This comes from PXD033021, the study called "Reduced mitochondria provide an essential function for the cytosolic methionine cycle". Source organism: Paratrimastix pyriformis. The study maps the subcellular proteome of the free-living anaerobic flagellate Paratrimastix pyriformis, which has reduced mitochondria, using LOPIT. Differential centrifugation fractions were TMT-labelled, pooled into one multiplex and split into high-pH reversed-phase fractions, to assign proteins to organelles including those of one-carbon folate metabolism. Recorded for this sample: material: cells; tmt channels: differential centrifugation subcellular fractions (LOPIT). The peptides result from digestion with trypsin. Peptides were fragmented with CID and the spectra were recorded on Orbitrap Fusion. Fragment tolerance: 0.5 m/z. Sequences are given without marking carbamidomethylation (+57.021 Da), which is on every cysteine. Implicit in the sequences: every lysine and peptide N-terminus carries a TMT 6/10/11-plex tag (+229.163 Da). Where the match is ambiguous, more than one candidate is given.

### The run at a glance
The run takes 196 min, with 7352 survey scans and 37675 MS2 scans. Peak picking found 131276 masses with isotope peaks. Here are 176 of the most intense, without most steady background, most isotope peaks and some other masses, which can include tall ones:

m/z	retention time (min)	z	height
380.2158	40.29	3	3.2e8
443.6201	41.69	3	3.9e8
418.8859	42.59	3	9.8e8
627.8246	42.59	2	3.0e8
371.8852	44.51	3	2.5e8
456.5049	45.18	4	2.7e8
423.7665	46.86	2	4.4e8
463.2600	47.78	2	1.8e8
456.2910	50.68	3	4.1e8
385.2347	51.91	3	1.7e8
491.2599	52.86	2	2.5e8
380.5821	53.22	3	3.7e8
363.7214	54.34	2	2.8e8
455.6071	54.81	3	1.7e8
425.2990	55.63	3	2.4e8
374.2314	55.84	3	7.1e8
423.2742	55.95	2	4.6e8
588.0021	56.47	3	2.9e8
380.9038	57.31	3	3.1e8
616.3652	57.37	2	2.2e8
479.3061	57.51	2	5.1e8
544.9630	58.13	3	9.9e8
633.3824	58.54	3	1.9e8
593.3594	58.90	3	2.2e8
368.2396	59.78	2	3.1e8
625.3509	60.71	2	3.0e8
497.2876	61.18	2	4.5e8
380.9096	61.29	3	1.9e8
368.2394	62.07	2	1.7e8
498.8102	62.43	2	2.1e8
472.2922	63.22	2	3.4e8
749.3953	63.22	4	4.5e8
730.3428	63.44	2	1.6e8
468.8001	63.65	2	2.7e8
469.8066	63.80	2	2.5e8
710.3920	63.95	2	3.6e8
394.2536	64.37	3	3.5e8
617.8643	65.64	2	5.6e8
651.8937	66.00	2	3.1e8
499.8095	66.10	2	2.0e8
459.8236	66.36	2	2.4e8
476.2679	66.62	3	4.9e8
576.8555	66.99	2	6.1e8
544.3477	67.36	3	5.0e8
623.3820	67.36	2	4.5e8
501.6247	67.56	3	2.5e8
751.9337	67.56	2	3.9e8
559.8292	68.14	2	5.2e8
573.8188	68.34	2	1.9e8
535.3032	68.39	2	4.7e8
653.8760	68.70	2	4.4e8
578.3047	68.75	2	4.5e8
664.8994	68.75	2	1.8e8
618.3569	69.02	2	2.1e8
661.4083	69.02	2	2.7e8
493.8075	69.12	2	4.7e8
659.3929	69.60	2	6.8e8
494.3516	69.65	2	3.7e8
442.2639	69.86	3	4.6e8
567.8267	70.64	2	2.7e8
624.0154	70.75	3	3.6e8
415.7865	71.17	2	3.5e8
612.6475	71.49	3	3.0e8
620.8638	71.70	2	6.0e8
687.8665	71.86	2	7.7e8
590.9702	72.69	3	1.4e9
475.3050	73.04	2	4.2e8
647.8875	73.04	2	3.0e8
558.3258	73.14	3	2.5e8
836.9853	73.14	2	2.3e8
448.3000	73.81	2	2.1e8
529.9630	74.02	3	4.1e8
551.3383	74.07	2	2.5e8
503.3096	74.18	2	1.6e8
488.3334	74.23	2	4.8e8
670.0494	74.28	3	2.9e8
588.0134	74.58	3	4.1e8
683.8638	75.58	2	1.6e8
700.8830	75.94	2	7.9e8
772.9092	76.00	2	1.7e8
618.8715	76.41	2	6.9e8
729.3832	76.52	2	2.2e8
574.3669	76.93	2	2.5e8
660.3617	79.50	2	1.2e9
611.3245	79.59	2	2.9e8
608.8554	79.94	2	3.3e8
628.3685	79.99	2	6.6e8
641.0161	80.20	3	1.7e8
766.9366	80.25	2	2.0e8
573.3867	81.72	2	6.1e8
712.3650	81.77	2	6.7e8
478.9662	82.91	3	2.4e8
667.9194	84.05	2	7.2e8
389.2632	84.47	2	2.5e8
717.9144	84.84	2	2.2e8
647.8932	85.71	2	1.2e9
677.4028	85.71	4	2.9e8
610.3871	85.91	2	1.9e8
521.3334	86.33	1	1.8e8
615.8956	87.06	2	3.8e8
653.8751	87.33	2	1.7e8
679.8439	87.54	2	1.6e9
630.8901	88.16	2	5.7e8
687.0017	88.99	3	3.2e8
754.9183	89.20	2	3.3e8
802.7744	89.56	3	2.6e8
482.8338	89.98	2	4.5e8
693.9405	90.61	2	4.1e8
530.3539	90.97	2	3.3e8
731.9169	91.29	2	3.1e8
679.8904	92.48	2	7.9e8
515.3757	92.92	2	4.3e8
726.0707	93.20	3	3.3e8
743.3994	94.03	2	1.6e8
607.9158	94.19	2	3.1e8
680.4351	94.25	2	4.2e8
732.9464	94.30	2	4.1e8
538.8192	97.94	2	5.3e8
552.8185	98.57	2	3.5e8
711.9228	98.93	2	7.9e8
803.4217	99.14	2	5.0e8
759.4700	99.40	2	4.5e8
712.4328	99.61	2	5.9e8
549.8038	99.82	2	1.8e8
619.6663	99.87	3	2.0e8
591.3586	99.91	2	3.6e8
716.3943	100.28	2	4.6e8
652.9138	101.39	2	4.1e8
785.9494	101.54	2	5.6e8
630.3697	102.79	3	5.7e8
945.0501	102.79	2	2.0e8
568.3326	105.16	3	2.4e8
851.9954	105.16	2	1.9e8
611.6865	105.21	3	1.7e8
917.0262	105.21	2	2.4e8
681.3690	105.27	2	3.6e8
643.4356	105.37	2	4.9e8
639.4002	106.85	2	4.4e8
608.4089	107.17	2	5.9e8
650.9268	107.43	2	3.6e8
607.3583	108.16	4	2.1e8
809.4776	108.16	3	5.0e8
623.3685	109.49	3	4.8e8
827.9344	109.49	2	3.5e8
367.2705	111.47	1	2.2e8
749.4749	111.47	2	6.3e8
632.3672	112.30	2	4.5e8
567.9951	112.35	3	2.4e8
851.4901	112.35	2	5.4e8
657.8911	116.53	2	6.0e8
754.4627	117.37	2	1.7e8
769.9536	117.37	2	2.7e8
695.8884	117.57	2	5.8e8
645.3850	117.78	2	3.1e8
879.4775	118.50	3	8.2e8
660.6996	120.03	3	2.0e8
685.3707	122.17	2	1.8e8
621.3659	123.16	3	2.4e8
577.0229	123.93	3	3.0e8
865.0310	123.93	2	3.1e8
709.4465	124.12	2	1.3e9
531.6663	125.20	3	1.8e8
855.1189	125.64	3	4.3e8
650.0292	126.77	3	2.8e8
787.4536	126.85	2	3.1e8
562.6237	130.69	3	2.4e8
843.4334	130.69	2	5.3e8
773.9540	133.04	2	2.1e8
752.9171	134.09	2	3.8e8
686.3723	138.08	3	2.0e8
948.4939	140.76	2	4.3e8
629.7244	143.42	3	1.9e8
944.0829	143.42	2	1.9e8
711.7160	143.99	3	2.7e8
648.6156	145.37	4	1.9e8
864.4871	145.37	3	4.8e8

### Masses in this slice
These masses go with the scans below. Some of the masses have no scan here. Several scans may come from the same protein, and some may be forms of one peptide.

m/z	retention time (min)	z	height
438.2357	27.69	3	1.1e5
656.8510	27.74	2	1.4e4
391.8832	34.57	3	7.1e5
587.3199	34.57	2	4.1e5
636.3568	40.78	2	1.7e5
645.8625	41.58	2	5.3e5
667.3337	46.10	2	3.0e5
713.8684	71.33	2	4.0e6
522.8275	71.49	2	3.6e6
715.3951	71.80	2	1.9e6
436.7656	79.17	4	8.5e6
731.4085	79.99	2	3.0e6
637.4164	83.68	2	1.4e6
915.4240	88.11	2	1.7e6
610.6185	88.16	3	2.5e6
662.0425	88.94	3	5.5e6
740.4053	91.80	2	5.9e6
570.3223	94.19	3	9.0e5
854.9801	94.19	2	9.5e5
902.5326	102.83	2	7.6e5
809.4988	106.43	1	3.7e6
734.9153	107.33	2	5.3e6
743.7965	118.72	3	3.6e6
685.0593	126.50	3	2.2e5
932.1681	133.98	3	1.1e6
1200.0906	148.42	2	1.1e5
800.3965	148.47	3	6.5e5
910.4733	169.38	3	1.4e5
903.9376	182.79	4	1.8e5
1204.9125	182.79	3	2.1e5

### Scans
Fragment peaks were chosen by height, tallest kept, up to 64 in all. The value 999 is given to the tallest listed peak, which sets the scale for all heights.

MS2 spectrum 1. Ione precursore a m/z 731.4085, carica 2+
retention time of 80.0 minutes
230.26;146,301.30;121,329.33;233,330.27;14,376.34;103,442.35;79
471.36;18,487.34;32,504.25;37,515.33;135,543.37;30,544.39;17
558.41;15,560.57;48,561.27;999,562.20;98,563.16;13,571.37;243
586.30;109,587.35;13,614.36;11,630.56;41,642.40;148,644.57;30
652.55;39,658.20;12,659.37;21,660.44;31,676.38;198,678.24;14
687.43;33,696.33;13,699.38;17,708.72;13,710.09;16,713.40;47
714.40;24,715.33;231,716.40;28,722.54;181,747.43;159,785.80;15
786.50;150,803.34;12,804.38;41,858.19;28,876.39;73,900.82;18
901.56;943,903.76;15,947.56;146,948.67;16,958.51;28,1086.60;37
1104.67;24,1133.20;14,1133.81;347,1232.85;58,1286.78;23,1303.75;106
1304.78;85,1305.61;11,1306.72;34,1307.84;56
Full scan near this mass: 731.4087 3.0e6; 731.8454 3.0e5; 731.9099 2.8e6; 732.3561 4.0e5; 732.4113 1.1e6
Putative peptide: VWAEAN(+0.98)GQK
Probability correct: 0.99
Close rivals: none
Protein: 3-beta hydroxysteroid dehydrogenase (PAPYR_2135, A0ABQ8UQW1)
Fragment annotation: y3 at 561.27 | b6 at 901.56 | y8 at 1133.81 | b1 at 329.33 | b4 at 715.33 | y4 at 676.38 | precursor-H2O 2+ at 722.54 | y5 at 747.43 | b5 at 786.50 | y7 at 947.56 | b2 at 515.33 | a1 at 301.30 | b3 at 586.30 | y1 at 376.34 | y3 isotope at 562.20 | y6 at 876.39 | b8 at 1086.60 | y2 at 504.25 | a4 at 687.43 | y3-H2O at 543.37 | b4 isotope at 716.40 | b7 at 958.51 | y4-NH3 at 659.37 | y7 isotope at 948.67 | b3 isotope at 587.35

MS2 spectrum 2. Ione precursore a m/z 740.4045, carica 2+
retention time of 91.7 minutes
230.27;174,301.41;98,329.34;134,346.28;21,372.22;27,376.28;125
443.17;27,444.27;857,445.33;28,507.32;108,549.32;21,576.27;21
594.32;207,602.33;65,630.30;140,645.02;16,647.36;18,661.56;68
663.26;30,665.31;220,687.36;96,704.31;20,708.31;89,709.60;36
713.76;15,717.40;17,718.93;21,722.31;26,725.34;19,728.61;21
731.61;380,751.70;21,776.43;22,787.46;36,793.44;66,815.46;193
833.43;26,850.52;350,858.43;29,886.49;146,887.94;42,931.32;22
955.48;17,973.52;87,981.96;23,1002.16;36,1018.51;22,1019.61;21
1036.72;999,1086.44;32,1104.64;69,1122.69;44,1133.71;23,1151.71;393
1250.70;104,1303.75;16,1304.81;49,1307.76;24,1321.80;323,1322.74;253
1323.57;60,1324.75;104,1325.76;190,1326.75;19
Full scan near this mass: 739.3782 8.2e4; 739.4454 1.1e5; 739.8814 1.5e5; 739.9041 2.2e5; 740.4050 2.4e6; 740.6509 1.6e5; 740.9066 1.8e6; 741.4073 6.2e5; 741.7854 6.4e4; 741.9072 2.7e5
Putative peptide: VDWGQASMK
Probability correct: 0.99
Close rivals: none
Protein: 3-beta hydroxysteroid dehydrogenase (PAPYR_2135, A0ABQ8UQW1)
Fragment annotation: y7 at 1036.72 | b2 at 444.27 | y8 at 1151.71 | precursor-H2O 2+ at 731.61 | y6 at 850.52 | y4 at 665.31 | y3 at 594.32 | b5 at 815.46 | b6 at 886.49 | b3 at 630.30 | b1 at 329.34 | y1 at 376.28 | y2 at 507.32 | a1 at 301.41 | b4 at 687.36 | b7 at 973.52 | b8 at 1104.64 | y5 at 793.44 | a3 at 602.33 | a5 at 787.46 | a6 at 858.43 | b2 isotope at 445.33 | y6-NH3 at 833.43 | y8-H2O at 1133.71 | y7-H2O at 1018.51 | y5-NH3 at 776.43 | y4-H2O at 647.36 | b7-H2O at 955.48

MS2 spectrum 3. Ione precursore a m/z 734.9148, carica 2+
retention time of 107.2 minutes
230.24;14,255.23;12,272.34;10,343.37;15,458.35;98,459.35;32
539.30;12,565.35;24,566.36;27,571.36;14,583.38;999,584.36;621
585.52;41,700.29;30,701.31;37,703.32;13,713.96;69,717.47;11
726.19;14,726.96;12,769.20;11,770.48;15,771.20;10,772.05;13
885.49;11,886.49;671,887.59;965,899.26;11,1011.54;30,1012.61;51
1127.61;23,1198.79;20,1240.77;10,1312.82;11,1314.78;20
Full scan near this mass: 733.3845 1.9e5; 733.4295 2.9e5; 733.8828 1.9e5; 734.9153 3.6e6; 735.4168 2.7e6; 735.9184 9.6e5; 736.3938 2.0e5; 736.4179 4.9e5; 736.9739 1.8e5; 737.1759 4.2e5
Putative peptide: LDLEADPTLPR
Probability correct: 0.99
Close rivals: none
Protein: Uncharacterized protein (PAPYR_7248, A0ABQ8UJ65)
Fragment annotation: y5 at 583.38 | b6 at 886.49 | b2 at 458.35 | b2 isotope at 459.35 | b4 at 700.29 | y9 at 1011.54 | y5-NH3 at 566.36 | y5-H2O at 565.35 | b3 at 571.36

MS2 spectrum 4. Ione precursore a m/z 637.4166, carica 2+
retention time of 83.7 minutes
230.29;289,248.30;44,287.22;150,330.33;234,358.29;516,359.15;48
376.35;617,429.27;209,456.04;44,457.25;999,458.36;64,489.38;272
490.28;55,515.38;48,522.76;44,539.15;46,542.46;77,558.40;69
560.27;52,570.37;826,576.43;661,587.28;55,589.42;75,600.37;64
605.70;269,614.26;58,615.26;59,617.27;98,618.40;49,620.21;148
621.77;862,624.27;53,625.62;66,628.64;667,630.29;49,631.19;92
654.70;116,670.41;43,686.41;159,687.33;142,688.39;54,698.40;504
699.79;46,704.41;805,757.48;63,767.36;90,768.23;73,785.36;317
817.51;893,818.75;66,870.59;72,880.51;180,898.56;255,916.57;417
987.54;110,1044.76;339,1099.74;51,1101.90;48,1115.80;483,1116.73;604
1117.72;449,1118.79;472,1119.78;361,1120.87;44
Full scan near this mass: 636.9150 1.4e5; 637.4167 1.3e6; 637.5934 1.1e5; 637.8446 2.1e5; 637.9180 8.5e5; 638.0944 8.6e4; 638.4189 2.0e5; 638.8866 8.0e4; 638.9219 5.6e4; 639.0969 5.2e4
Putative peptide: GAVIQSLK
Probability correct: 0.99
Close rivals: none
Protein: Dynein regulatory complex subunit 3 (PAPYR_6008, A0ABQ8UGE3)
Fragment annotation: b3 at 457.25 | y5 at 817.51 | b4 at 570.37 | y4 at 704.41 | precursor-H2O 2+ at 628.64 | y3 at 576.43 | y1 at 376.35 | b2 or y1-H2O at 358.29 | b5 at 698.40 | y6 at 916.57 | b6 at 785.36 | y2 at 489.38 | b7 at 898.56 | a2 at 330.33 | a3 at 429.27 | b7-H2O at 880.51 | y4-H2O at 686.41 | b1 at 287.22 | y7 at 987.54 | b6-H2O at 767.36 | a4 at 542.46 | a7 at 870.59 | y3-H2O at 558.40 | b3 isotope at 458.36 | a6 at 757.48 | y2 isotope at 490.28 | a5 at 670.41

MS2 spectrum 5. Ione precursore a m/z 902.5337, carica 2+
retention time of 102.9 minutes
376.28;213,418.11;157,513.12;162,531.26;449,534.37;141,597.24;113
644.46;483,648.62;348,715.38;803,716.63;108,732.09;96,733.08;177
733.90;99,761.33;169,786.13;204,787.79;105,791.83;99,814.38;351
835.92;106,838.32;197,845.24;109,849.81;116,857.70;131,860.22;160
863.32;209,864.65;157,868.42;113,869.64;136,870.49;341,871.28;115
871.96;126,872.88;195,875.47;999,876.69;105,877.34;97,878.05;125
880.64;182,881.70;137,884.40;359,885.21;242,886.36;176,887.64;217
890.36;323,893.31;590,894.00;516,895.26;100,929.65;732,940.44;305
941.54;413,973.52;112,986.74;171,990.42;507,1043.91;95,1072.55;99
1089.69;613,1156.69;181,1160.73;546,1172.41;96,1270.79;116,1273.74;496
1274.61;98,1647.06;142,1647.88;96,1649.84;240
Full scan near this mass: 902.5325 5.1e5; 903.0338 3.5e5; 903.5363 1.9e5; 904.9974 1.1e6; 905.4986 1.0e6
Putative peptide: STILAVDNLNGTK
Probability correct: 0.99
Close rivals: none
Protein: RNA-binding motif protein (PAPYR_2334, A0ABQ8UWZ7)
Fragment annotation: y6 at 875.47 | b5 at 715.38 | b7 at 929.65 | y8 at 1089.69 | precursor-H2O 2+ at 893.31 | y9 at 1160.73 | y7 at 990.42 | y10 at 1273.74 | b4 at 644.46 | b3 at 531.26 | b6 at 814.38 | y4 at 648.62 | y1 at 376.28 | b9 at 1156.69 | y5 at 761.33 | b2 at 418.11 | y3 at 534.37 | b10 at 1270.79 | y7-NH3 at 973.52 | y8-NH3 at 1072.55 | y10 isotope at 1274.61

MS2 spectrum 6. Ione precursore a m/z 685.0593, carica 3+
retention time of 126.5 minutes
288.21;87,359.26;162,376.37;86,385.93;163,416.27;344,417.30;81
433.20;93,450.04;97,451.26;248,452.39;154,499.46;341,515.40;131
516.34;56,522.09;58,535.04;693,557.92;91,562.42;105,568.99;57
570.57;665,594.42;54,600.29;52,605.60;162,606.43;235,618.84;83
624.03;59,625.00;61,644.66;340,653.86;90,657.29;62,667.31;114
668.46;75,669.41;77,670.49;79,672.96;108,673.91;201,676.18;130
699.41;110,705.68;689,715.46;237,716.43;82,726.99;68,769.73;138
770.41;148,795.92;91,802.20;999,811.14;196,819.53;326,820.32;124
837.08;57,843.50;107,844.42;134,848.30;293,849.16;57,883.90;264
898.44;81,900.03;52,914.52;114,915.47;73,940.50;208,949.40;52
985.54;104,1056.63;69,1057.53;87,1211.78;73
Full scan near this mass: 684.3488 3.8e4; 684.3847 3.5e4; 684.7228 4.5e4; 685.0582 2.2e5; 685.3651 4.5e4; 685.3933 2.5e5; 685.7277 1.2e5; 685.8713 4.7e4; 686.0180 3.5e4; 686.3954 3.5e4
Putative peptide: AVGLEAQVAAAQAEVGALR
Probability correct: 0.99
Close rivals: none
Protein: LisH domain-containing protein (PAPYR_4951, A0ABQ8UR06)
Fragment annotation: b9 2+ at 535.04 | b13 2+ at 705.68 | b10 2+ at 570.57 | y4 at 416.27 | b8 2+ at 499.46 | b15 2+ at 819.53 | b16 2+ at 848.30 | y7 at 715.46 | y3 at 359.26 | b6 at 770.41 | y5 at 515.40 | y9 at 914.52 | b5 at 699.41 | y8 at 843.50 | y10 at 985.54 | y2 at 288.21 | y7 isotope at 716.43 | b7 at 898.44 | y4 isotope at 417.30 | y9 isotope at 915.47 | y11 at 1056.63 | y5 isotope at 516.34

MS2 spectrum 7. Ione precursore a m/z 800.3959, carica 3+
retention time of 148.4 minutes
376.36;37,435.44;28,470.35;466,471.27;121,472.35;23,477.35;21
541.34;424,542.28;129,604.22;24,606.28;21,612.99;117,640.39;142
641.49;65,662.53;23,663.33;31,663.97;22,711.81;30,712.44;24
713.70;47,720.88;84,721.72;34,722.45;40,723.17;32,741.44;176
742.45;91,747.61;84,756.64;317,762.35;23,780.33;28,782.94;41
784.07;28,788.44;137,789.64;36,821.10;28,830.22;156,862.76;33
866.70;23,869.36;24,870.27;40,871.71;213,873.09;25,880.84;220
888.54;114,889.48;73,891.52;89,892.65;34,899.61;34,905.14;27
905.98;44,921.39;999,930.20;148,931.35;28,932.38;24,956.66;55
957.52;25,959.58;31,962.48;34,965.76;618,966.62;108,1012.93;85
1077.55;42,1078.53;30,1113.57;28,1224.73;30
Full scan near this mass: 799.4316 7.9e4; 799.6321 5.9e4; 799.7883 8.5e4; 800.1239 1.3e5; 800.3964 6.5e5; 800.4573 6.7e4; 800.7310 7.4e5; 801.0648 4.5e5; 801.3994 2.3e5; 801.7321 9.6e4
Putative peptide: QMDTWWM(+15.99)TDAFTVAPVVR
Probability correct: 0.98
Close rivals: none
Protein: Uncharacterized protein (PAPYR_11845, A0ABQ8U5D1)
Fragment annotation: b13-H2O 2+ at 921.39 | b14 2+ at 965.76 | y4 at 470.35 | y5 at 541.34 | b10 2+ at 756.64 | b12 2+ at 880.84 | y7 at 741.44 | b11 2+ at 830.22 | b13 2+ at 930.20 | y6 at 640.39 | y5 isotope at 542.28 | b7 2+ at 612.99 | y8 at 888.54 | y7 isotope at 742.45 | b5 at 891.52 | y17-NH3 2+ or y17-H2O 2+ at 1012.93 | b9 2+ at 720.88 | b10-H2O 2+ at 747.61 | y6 isotope at 641.49 | b6 at 1077.55 | b5 isotope at 892.65 | y9 at 959.58 | b9-H2O 2+ at 711.81 | b6 isotope at 1078.53 | b3 at 604.22

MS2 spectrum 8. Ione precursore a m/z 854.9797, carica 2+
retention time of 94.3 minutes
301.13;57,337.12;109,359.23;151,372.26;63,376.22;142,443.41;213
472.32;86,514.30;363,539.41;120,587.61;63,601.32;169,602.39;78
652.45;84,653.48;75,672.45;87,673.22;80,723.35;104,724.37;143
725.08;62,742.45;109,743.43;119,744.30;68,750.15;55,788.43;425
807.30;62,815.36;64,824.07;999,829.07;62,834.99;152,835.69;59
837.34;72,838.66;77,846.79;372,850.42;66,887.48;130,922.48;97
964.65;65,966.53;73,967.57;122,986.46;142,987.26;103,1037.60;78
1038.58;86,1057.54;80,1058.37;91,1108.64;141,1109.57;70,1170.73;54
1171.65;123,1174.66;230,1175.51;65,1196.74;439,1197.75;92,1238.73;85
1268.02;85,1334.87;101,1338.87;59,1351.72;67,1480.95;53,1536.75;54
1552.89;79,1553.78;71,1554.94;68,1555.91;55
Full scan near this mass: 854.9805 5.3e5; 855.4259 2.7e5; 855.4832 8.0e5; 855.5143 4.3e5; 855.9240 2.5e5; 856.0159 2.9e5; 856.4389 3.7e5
Putative peptide: ELEAANEALYK
Probability correct: 0.99
Close rivals: none
Protein: Dynein regulatory complex subunit 3 (PAPYR_6008, A0ABQ8UGE3)
Fragment annotation: precursor-NH3 2+ at 846.79 | b3 at 601.32 | b1 at 359.23 | y1 at 376.22 | b7 at 986.46 | y8 at 1108.64 | y2 at 539.41 | b5 at 743.43 | y4 at 723.35 | b4 at 672.45 | b2 at 472.32 | y3 at 652.45 | b8 at 1057.54 | y7 at 1037.60 | b3 isotope at 602.39 | y6 at 966.53 | y8 isotope at 1109.57 | b5 isotope at 744.30 | b9 at 1170.73

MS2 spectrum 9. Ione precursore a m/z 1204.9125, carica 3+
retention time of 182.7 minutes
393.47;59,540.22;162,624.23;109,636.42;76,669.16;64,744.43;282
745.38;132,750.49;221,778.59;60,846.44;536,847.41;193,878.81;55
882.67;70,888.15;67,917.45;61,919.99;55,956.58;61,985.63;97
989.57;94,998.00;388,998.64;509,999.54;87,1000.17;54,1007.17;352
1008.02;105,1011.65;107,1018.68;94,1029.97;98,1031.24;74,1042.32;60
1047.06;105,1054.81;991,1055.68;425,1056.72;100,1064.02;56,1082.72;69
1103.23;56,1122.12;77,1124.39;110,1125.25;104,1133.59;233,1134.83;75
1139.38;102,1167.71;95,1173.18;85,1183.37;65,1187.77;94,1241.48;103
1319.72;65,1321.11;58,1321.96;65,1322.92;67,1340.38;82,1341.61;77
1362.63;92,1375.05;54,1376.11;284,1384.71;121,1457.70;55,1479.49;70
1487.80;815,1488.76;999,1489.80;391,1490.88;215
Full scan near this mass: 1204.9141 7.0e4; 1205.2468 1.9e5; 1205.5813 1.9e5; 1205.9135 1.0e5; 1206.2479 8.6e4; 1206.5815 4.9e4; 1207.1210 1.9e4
Putative peptide: YFPIMEGVCNDIDQTIPAWDTAPLCLGMR
Probability correct: 0.90
Close rivals: none
Protein: 3-beta hydroxysteroid dehydrogenase (PAPYR_2135, A0ABQ8UQW1)
Fragment annotation: y26 2+ at 1488.76 | b16-H2O 2+ at 1054.81 | y13 at 1487.80 | y7 at 846.44 | b15-H2O 2+ at 998.00 | b15 2+ at 1007.17 | y13 2+ at 744.43 | y10 at 1133.59 | b4 at 750.49 | y7 isotope at 847.41 | b2 at 540.22 | y18 2+ at 1029.97 | y9 at 1018.68 | y5 at 636.42 | y11 at 1319.72 | b14 2+ at 956.58 | y8 at 917.45 | b17-H2O 2+ at 1103.23

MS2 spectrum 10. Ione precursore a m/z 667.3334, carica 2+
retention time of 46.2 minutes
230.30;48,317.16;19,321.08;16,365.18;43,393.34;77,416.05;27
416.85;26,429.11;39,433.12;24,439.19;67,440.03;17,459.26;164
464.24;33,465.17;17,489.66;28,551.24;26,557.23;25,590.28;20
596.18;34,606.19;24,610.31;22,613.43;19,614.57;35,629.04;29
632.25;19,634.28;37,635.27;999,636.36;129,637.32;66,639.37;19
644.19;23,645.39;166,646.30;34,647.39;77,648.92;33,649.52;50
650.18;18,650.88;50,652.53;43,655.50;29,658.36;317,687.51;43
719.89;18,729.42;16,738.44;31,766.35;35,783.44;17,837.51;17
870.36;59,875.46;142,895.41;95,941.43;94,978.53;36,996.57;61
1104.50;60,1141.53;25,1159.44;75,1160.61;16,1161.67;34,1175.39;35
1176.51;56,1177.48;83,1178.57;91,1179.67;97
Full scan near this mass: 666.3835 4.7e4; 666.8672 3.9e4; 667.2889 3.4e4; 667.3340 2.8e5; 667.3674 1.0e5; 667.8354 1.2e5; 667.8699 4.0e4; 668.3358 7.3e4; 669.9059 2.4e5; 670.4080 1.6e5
Putative peptide: YASTNETYR
Probability correct: 0.99
Close rivals: none
Protein: START domain-containing protein (PAPYR_13393, A0ABQ8U3T0)
Fragment annotation: b4-NH3 at 635.27 | precursor-H2O 2+ at 658.36 | b4-NH3 isotope at 636.36 | b6 at 895.41 | y8 at 941.43 | b1 at 393.34 | b8 at 1159.44 | y3 at 439.19 | b7 at 996.57 | y7 at 870.36 | b4 at 652.53 | a1 at 365.18 | b4-H2O at 634.28 | b7-H2O at 978.53 | b2 at 464.24 | a5 at 738.44 | b8-H2O at 1141.53 | y3 isotope at 440.03 | b8 isotope at 1160.61

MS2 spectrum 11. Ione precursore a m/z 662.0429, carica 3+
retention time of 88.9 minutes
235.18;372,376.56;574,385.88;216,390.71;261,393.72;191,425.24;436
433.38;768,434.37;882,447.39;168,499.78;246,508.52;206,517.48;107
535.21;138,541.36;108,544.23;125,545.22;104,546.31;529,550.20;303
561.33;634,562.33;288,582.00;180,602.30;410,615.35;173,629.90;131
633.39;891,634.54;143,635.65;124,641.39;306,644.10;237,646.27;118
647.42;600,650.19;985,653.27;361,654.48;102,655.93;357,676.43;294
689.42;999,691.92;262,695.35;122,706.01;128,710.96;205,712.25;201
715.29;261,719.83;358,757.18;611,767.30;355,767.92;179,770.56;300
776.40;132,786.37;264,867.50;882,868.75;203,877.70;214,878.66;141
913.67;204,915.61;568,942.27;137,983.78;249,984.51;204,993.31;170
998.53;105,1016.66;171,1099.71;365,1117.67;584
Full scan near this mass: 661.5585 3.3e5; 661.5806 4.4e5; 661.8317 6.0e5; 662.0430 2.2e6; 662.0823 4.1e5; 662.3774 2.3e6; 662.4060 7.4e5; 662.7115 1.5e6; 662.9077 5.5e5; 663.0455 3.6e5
Putative peptide: SGLDLAETTPHSLGK
Probability correct: 0.99
Close rivals: none
Protein: 3-beta hydroxysteroid dehydrogenase (PAPYR_2135, A0ABQ8UQW1)
Fragment annotation: y4 at 633.39 | y6 2+ at 434.37 | y6 at 867.50 | y2 at 433.38 | b9 at 1117.67 | y1 at 376.56 | b7 at 915.61 | y3 at 546.31 | b4 at 602.30 | b12 2+ at 719.83 | y5 at 770.56 | b11 2+ at 676.43 | b6 at 786.37 | y11 2+ at 691.92 | y5 2+ at 385.88 | b12-H2O 2+ at 710.96 | b8 at 1016.66 | y4 isotope at 634.54 | b13 2+ at 776.40

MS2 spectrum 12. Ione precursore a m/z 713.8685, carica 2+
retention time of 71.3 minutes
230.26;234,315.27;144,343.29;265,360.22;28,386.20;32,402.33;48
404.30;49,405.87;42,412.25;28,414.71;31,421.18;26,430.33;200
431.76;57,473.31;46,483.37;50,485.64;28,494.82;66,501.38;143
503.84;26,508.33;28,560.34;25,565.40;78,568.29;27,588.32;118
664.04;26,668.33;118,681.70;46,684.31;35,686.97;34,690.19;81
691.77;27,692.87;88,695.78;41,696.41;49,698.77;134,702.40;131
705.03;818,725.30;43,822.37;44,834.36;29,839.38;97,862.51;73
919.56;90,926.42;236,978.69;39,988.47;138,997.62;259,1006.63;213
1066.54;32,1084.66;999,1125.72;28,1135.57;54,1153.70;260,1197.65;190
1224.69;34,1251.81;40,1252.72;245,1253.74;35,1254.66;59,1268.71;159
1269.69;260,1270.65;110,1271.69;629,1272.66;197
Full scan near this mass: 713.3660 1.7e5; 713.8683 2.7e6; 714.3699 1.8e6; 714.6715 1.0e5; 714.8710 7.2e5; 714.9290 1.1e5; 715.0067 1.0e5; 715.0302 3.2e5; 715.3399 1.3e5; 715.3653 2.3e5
Putative peptide: LSASNCGSFVR
Probability correct: 0.99
Close rivals: none
Protein: Uncharacterized protein (PAPYR_7248, A0ABQ8UJ65)
Fragment annotation: y10 at 1084.66 | precursor-H2O 2+ at 705.03 | b1 at 343.29 | b9 at 1153.70 | y9 at 997.62 | b10 at 1252.72 | y8 at 926.42 | b8 at 1006.63 | b2 at 430.33 | a1 at 315.27 | b3 at 501.38 | b8-H2O at 988.47 | b5 at 702.40 | b4 at 588.32 | y7 at 839.38 | b7 at 919.56 | y5 at 565.40 | b6 at 862.51 | b9-H2O at 1135.57 | b3-H2O at 483.37 | y3-NH3 at 404.30 | a2 at 402.33 | a3 at 473.31 | y7-NH3 at 822.37 | y6 at 725.30 | b5-H2O at 684.31 | b10 isotope at 1253.74 | a10 at 1224.69 | y10-H2O at 1066.54 | y4 at 508.33 | b2-H2O at 412.25 | y3 at 421.18 | a4 at 560.34

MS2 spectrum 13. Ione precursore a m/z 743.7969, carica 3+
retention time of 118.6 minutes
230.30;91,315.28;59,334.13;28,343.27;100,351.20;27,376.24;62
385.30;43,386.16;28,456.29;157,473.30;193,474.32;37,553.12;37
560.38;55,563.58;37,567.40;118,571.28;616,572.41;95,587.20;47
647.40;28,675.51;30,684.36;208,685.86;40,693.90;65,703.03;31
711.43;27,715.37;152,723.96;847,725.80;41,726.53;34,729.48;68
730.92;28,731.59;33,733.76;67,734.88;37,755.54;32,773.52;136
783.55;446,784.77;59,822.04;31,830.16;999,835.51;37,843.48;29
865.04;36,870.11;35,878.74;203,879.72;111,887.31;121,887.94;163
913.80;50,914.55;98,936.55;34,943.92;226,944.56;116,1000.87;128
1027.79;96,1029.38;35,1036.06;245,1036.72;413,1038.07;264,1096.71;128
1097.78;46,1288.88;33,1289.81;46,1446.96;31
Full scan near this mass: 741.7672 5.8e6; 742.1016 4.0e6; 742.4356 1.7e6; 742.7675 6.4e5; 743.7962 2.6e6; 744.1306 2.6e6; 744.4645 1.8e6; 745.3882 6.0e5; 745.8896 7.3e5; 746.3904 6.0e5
Putative peptide: LLDLVPPRPGVVPSSPK
Probability correct: 0.99
Close rivals: none
Protein: 3-beta hydroxysteroid dehydrogenase (PAPYR_2135, A0ABQ8UQW1)
Fragment annotation: y14 2+ at 830.16 | y12 2+ at 723.96 | b3 at 571.28 | b5 at 783.55 | y16 2+ at 943.92 | b4 at 684.36 | y15-H2O 2+ or b15 2+ at 878.74 | y2 at 473.30 | y15 2+ at 887.94 | b2 at 456.29 | y12-NH3 2+ or y12-H2O 2+ at 715.37 | y13 2+ at 773.52 | y9 at 1096.71 | b8 2+ at 567.40 | b1 at 343.27 | b3 isotope at 572.41 | b11 2+ at 693.90 | y1 at 376.24 | a1 at 315.28 | y3 at 560.38 | y9 isotope at 1097.78 | y2 isotope at 474.32 | b14 2+ at 835.51 | b15-H2O 2+ at 870.11 | y5-H2O at 726.53 | a5 at 755.54 | y12 at 1446.96 | y11 2+ at 675.51 | y6 at 843.48 | y4 at 647.40

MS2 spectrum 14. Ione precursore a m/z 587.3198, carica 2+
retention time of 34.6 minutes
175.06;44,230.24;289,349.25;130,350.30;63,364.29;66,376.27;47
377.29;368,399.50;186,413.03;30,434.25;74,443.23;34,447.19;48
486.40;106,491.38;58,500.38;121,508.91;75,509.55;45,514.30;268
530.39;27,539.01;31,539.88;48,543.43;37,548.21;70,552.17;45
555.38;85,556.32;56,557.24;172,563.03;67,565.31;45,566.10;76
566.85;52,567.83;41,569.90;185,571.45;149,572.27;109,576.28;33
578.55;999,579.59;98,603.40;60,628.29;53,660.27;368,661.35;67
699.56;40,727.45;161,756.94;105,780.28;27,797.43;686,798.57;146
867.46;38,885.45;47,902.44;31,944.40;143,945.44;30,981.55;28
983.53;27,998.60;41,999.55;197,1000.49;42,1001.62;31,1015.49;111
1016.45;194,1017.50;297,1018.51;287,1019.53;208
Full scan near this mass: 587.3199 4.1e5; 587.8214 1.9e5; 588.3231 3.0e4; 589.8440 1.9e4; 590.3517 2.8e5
Putative peptide: FHGGVASNR
Probability correct: 0.99
Close rivals: none
Protein: START domain-containing protein (PAPYR_13393, A0ABQ8U3T0)
Fragment annotation: precursor-H2O 2+ at 578.55 | y8 at 797.43 | y7 at 660.27 | b1 at 377.29 | b2 at 514.30 | b8 at 999.55 | y8 2+ at 399.50 | b5 at 727.45 | b3 at 571.45 | a1 at 349.25 | b8 2+ at 500.38 | a2 at 486.40 | y7 isotope at 661.35 | y6 at 603.40 | b4 at 628.29 | y4 at 447.19 | y3 at 376.27 | b7 at 885.45 | y1 at 175.06 | b8 isotope at 1000.49 | b7-H2O at 867.46 | a3 at 543.43 | b8-H2O at 981.55

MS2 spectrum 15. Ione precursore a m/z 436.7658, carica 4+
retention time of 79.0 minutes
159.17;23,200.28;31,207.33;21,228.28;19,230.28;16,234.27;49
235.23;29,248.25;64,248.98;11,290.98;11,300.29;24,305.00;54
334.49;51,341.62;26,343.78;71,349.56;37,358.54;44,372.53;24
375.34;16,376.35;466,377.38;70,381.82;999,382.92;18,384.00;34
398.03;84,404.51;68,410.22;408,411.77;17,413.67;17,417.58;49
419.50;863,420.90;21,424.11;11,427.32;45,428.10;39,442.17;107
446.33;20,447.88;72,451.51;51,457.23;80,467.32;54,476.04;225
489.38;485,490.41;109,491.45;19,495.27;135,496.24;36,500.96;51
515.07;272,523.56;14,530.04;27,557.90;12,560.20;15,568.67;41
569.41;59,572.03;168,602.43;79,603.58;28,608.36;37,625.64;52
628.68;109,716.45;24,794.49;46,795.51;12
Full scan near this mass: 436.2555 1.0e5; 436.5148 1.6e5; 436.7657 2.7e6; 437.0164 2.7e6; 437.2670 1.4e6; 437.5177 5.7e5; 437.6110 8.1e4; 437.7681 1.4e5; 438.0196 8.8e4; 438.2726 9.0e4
Putative peptide: AGHLWPHNLIK
Probability correct: 0.99
Close rivals: none
Protein: Uncharacterized protein (PAPYR_11845, A0ABQ8U5D1)
Fragment annotation: b8 3+ at 381.82 | b9 3+ at 419.50 | y2 at 489.38 | y1 at 376.35 | b7 2+ at 515.07 | y6 2+ at 476.04 | b8 2+ at 572.03 | b3 at 495.27 | b9 2+ at 628.68 | y2 isotope at 490.41 | b5 2+ at 398.03 | y3 at 602.43 | y1 isotope at 377.38 | b5 at 794.49 | y5 2+ at 427.32 | b4 at 608.36 | b3 isotope at 496.24 | y3 isotope at 603.58 | y4 at 716.45 | immonium W at 159.17 | b6 2+ at 446.33 | b5 isotope at 795.51

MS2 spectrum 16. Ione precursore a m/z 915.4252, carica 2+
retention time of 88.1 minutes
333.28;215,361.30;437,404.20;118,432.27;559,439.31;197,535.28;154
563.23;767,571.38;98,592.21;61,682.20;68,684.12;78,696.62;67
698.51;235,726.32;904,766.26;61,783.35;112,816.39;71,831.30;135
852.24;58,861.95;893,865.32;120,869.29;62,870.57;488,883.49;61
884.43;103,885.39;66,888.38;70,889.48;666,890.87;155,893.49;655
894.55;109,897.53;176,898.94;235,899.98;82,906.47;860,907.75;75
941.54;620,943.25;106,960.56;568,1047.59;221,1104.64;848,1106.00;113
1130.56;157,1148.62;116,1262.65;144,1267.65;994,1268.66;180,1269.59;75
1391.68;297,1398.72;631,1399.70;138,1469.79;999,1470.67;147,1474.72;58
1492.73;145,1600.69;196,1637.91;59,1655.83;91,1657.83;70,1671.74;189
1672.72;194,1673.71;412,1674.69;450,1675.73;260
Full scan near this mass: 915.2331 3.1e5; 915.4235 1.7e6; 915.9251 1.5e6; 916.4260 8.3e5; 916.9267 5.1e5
Against scan 10, this peptide measures about 496.18 Da heavier. Shared peaks include scan 10's y3, y7 and y8. Shifted by that mass: scan 10's b1 to 889.48 (b5 here), b2 to 960.56 (b6 here), b4 to 1148.62 (b8 here), b6 to 1391.68 (b10 here), b7 to 1492.73 (b11 here).
Putative peptide: MAMYYASTNETYR
Probability correct: 0.99
Close rivals: none
Protein: START domain-containing protein (PAPYR_13393, A0ABQ8U3T0)
Fragment annotation: y12 at 1469.79 | y10 at 1267.65 | b4 at 726.32 | precursor-H2O 2+ at 906.47 | y9 at 1104.64 | b3 at 563.23 | b5 at 889.48 | y11 at 1398.72 | y8 at 941.54 | b6 at 960.56 | b2 at 432.27 | y7 at 870.57 | b1 at 361.30 | b10 at 1391.68 | a4 at 698.51 | b7 at 1047.59 | a1 at 333.28 | y3 at 439.31 | y10 isotope at 1268.66 | b8-H2O at 1130.56 | a3 at 535.28 | y12 isotope at 1470.67 | b11 at 1492.73 | b9 at 1262.65 | y11 isotope at 1399.70 | a2 at 404.20 | b8 at 1148.62 | y6 at 783.35 | b12 at 1655.83 | b12-H2O at 1637.91 | b11-H2O at 1474.72

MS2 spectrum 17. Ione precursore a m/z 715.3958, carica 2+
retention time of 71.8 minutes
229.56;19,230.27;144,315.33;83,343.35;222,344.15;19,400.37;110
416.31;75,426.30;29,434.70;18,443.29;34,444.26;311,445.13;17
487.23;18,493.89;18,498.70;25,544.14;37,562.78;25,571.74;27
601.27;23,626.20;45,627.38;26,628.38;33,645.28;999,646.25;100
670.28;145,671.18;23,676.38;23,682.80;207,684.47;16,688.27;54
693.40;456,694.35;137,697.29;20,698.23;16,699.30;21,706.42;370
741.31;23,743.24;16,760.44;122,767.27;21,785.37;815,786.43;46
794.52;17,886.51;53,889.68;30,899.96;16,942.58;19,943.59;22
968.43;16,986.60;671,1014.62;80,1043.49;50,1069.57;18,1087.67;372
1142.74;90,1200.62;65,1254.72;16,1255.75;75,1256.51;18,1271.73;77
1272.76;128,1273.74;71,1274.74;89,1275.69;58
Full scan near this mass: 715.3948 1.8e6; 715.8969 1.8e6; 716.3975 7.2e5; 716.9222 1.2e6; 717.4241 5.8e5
Putative peptide: LTPEDTQQLR
Probability correct: 0.99
Close rivals: none
Protein: Dynein regulatory complex subunit 3 (PAPYR_6008, A0ABQ8UGE3)
Fragment annotation: y5 at 645.28 | b5 at 785.37 | y8 at 986.60 | y9 at 1087.67 | precursor-H2O 2+ at 706.42 | b2 at 444.26 | b1 at 343.35 | b4 at 670.28 | y6 at 760.44 | y5 isotope at 646.25 | b8 at 1142.74 | a1 at 315.33 | b7 at 1014.62 | b9 at 1255.75 | b6 at 886.51 | b5 isotope at 786.43 | y5-NH3 at 628.38 | y7 at 889.68 | b2-H2O at 426.30 | b4 isotope at 671.18 | b2 isotope at 445.13

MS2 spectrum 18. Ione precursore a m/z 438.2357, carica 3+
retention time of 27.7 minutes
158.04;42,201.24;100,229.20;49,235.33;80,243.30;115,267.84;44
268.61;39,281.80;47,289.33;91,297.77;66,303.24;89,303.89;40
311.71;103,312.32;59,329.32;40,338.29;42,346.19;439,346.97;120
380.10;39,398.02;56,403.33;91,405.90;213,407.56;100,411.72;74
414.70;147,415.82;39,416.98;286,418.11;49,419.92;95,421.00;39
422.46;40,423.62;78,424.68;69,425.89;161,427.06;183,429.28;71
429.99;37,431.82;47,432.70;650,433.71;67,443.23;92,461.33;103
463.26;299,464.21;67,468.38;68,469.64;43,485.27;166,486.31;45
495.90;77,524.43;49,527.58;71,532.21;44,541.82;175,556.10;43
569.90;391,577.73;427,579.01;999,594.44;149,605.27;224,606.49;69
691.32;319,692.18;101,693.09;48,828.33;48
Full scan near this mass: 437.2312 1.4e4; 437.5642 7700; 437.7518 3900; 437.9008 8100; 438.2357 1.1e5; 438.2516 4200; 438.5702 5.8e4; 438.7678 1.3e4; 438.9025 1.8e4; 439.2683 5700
Putative peptide: VRHPMACGR
Probability correct: 0.99
Close rivals: none
Protein: Uncharacterized protein (PAPYR_11845, A0ABQ8U5D1)
Fragment annotation: precursor-H2O 3+ at 432.70 | y6 2+ at 346.19 | b8 2+ at 569.90 | y6 at 691.32 | y4 at 463.26 | b5-H2O 2+ at 416.98 | b2 at 485.27 | b5 2+ at 425.89 | a3 or y5 at 594.44 | y7 2+ at 414.70 | b2 2+ at 243.30 | b6 2+ at 461.33 | b3 2+ at 311.71 | y6 isotope at 692.18 | b2-NH3 at 468.38 | y4 isotope at 464.21 | y5 2+ at 297.77 | y7 at 828.33 | b2 isotope at 486.31 | b1 at 329.32

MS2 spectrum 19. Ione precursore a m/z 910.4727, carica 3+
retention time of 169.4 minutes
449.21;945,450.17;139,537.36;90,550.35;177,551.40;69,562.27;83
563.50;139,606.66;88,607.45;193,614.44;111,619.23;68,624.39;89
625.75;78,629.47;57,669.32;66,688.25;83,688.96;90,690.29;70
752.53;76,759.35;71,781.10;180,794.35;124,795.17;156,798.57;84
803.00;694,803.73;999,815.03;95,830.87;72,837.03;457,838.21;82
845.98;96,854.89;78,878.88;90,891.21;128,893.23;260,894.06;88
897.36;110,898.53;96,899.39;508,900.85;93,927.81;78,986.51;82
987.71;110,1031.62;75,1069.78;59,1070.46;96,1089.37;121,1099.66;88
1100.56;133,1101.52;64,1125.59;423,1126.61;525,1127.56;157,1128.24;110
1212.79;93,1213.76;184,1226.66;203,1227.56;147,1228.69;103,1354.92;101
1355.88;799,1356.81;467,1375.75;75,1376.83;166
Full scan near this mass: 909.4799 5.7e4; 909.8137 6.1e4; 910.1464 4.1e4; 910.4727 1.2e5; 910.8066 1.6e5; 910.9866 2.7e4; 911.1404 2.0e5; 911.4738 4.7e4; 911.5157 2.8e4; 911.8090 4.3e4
Putative peptide: unknown

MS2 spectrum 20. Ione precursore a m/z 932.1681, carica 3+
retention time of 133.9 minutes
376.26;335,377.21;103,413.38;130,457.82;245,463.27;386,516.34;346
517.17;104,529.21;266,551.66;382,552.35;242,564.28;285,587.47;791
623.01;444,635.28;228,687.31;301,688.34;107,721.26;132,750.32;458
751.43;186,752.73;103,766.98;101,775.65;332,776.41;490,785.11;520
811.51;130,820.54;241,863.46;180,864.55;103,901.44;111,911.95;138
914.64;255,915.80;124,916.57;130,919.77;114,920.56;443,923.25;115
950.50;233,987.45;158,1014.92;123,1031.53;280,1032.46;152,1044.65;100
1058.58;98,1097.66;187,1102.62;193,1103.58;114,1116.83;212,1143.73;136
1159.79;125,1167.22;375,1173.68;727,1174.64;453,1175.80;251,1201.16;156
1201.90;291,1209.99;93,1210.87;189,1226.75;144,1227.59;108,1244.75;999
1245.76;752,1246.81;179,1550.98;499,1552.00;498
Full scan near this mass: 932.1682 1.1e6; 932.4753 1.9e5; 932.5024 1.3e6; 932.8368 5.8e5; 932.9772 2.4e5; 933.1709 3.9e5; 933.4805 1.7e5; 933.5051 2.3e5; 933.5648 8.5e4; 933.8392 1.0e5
Putative peptide: DQTISSAVAAAPNIEFSIDATSK
Probability correct: 0.99
Close rivals: none
Protein: Uncharacterized protein (PAPYR_7248, A0ABQ8UJ65)
Fragment annotation: b11 at 1244.75 | b10 2+ at 587.47 | b11 isotope at 1245.76 | b10 at 1173.68 | b14 2+ at 785.11 | y12 at 1550.98 | y12 isotope at 1552.00 | y5 at 750.32 | b10 isotope at 1174.64 | b11 2+ at 623.01 | y2 at 463.27 | y1 at 376.26 | b4 at 687.31 | y3 at 564.28 | b8 at 1031.53 | y7 at 950.50 | y4 at 635.28 | b9 at 1102.62 | y8 at 1097.66 | y5 isotope at 751.43 | y6 at 863.46 | b22-H2O 2+ at 1201.16 | b8 isotope at 1032.46 | y9 at 1226.75 | y13 2+ at 811.51 | b16 2+ or y16-H2O 2+ at 923.25 | b9 isotope at 1103.58 | y9 isotope at 1227.59 | b4 isotope at 688.34 | y1 isotope at 377.21 | y6 isotope at 864.55 | y12-H2O 2+ at 766.98 | b22 2+ at 1209.99

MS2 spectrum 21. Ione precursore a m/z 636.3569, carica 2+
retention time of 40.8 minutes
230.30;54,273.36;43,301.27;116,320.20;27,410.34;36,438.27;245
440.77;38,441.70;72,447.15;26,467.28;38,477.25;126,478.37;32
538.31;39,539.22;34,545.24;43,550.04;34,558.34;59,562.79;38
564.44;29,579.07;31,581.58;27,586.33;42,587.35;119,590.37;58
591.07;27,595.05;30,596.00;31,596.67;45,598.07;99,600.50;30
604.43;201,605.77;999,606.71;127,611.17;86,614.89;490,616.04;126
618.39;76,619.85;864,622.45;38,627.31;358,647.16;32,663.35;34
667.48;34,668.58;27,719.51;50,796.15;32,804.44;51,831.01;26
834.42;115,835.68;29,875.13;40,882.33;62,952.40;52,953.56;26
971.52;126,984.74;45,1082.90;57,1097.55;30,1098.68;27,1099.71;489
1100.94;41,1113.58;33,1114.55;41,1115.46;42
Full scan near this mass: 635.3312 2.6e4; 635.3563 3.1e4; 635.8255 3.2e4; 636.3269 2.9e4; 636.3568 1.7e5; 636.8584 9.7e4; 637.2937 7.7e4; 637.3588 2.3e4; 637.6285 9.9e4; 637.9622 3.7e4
Putative peptide: no confident match

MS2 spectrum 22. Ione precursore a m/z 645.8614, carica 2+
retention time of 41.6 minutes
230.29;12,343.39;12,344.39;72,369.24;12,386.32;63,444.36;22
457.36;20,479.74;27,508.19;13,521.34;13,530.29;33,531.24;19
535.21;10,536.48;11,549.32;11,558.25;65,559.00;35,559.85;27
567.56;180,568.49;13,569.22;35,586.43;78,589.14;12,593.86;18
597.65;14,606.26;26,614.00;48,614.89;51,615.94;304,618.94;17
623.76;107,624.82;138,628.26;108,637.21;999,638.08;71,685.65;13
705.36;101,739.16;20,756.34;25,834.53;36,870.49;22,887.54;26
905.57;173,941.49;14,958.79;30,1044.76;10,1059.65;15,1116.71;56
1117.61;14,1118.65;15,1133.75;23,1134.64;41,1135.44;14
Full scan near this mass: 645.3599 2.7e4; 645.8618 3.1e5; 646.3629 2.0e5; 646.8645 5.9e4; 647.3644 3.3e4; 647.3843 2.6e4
Putative peptide: RAEVAMATGR
Probability correct: 0.99
Close rivals: none
Protein: Dynein regulatory complex subunit 3 (PAPYR_6008, A0ABQ8UGE3)
Fragment annotation: precursor-H2O 2+ at 637.21 | y9 at 905.57 | y7 at 705.36 | b3 at 586.43 | y7-H2O 2+ at 344.39 | b9 at 1116.71 | y8 at 834.53 | b9 2+ at 559.00 | b7 at 958.79 | y6 at 606.26 | b6-NH3 at 870.49 | b2 at 457.36 | b8 at 1059.65 | b9 isotope at 1117.61

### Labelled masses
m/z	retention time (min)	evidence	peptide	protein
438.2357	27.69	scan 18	VRHPMACGR	Uncharacterized protein (A0ABQ8U5D1)
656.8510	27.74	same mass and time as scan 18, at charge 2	VRHPMACGR	Uncharacterized protein (A0ABQ8U5D1)
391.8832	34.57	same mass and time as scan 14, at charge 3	FHGGVASNR	START domain-containing protein (A0ABQ8U3T0)
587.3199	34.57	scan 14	FHGGVASNR	START domain-containing protein (A0ABQ8U3T0)
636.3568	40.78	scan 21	not assigned	-
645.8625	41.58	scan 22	RAEVAMATGR	Dynein regulatory complex subunit 3 (A0ABQ8UGE3)
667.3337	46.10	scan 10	YASTNETYR	START domain-containing protein (A0ABQ8U3T0)
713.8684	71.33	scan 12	LSASNCGSFVR	Uncharacterized protein (A0ABQ8UJ65)
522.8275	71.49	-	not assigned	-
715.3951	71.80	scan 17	LTPEDTQQLR	Dynein regulatory complex subunit 3 (A0ABQ8UGE3)
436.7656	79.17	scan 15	AGHLWPHNLIK	Uncharacterized protein (A0ABQ8U5D1)
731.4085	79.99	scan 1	VWAEAN(+0.98)GQK	3-beta hydroxysteroid dehydrogenase (A0ABQ8UQW1)
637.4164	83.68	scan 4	GAVIQSLK	Dynein regulatory complex subunit 3 (A0ABQ8UGE3)
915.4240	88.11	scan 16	MAMYYASTNETYR	START domain-containing protein (A0ABQ8U3T0)
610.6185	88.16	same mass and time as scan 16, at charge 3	MAMYYASTNETYR	START domain-containing protein (A0ABQ8U3T0)
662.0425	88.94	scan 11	SGLDLAETTPHSLGK	3-beta hydroxysteroid dehydrogenase (A0ABQ8UQW1)
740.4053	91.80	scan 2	VDWGQASMK	3-beta hydroxysteroid dehydrogenase (A0ABQ8UQW1)
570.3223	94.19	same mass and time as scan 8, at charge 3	ELEAANEALYK	Dynein regulatory complex subunit 3 (A0ABQ8UGE3)
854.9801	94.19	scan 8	ELEAANEALYK	Dynein regulatory complex subunit 3 (A0ABQ8UGE3)
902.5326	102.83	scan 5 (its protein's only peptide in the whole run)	STILAVDNLNGTK	RNA-binding motif protein (A0ABQ8UWZ7) (rests on one peptide)
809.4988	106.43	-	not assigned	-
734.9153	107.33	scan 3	LDLEADPTLPR	Uncharacterized protein (A0ABQ8UJ65)
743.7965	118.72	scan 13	LLDLVPPRPGVVPSSPK	3-beta hydroxysteroid dehydrogenase (A0ABQ8UQW1)
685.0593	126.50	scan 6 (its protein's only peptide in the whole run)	AVGLEAQVAAAQAEVGALR	LisH domain-containing protein (A0ABQ8UR06) (rests on one peptide)
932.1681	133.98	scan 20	DQTISSAVAAAPNIEFSIDATSK	Uncharacterized protein (A0ABQ8UJ65)
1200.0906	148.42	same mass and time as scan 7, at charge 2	QMDTWWM(+15.99)TDAFTVAPVVR	Uncharacterized protein (A0ABQ8U5D1)
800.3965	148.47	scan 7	QMDTWWM(+15.99)TDAFTVAPVVR	Uncharacterized protein (A0ABQ8U5D1)
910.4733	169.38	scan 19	not assigned	-
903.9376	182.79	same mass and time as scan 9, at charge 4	YFPIMEGVCNDIDQTIPAWDTAPLCLGMR	3-beta hydroxysteroid dehydrogenase (A0ABQ8UQW1)
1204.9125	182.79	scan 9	YFPIMEGVCNDIDQTIPAWDTAPLCLGMR	3-beta hydroxysteroid dehydrogenase (A0ABQ8UQW1)

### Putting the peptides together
- Scans 1, 2, 9, 11 and 13: 5 peptides of 3-beta hydroxysteroid dehydrogenase (PAPYR_2135, A0ABQ8UQW1). These scans cover residues 34-50, 81-89, 129-143, 234-242 and 266-294 of its 483 residues.
- Scans 3, 12 and 20: 3 peptides of Uncharacterized protein (PAPYR_7248, A0ABQ8UJ65). These scans cover residues 340-362, 366-376 and 420-430 of its 556 residues.
- Scans 4, 8, 17 and 22: 4 peptides of Dynein regulatory complex subunit 3 (PAPYR_6008, A0ABQ8UGE3). These scans cover residues 342-372 and 445-452 of its 518 residues.
- Scans 7, 15 and 18: 3 peptides of Uncharacterized protein (PAPYR_11845, A0ABQ8U5D1). These scans cover residues 108-125, 173-181 and 234-244 of its 248 residues.
- Scans 10, 14 and 16: 3 peptides of START domain-containing protein (PAPYR_13393, A0ABQ8U3T0). These scans cover residues 192-204 and 231-239 of its 311 residues.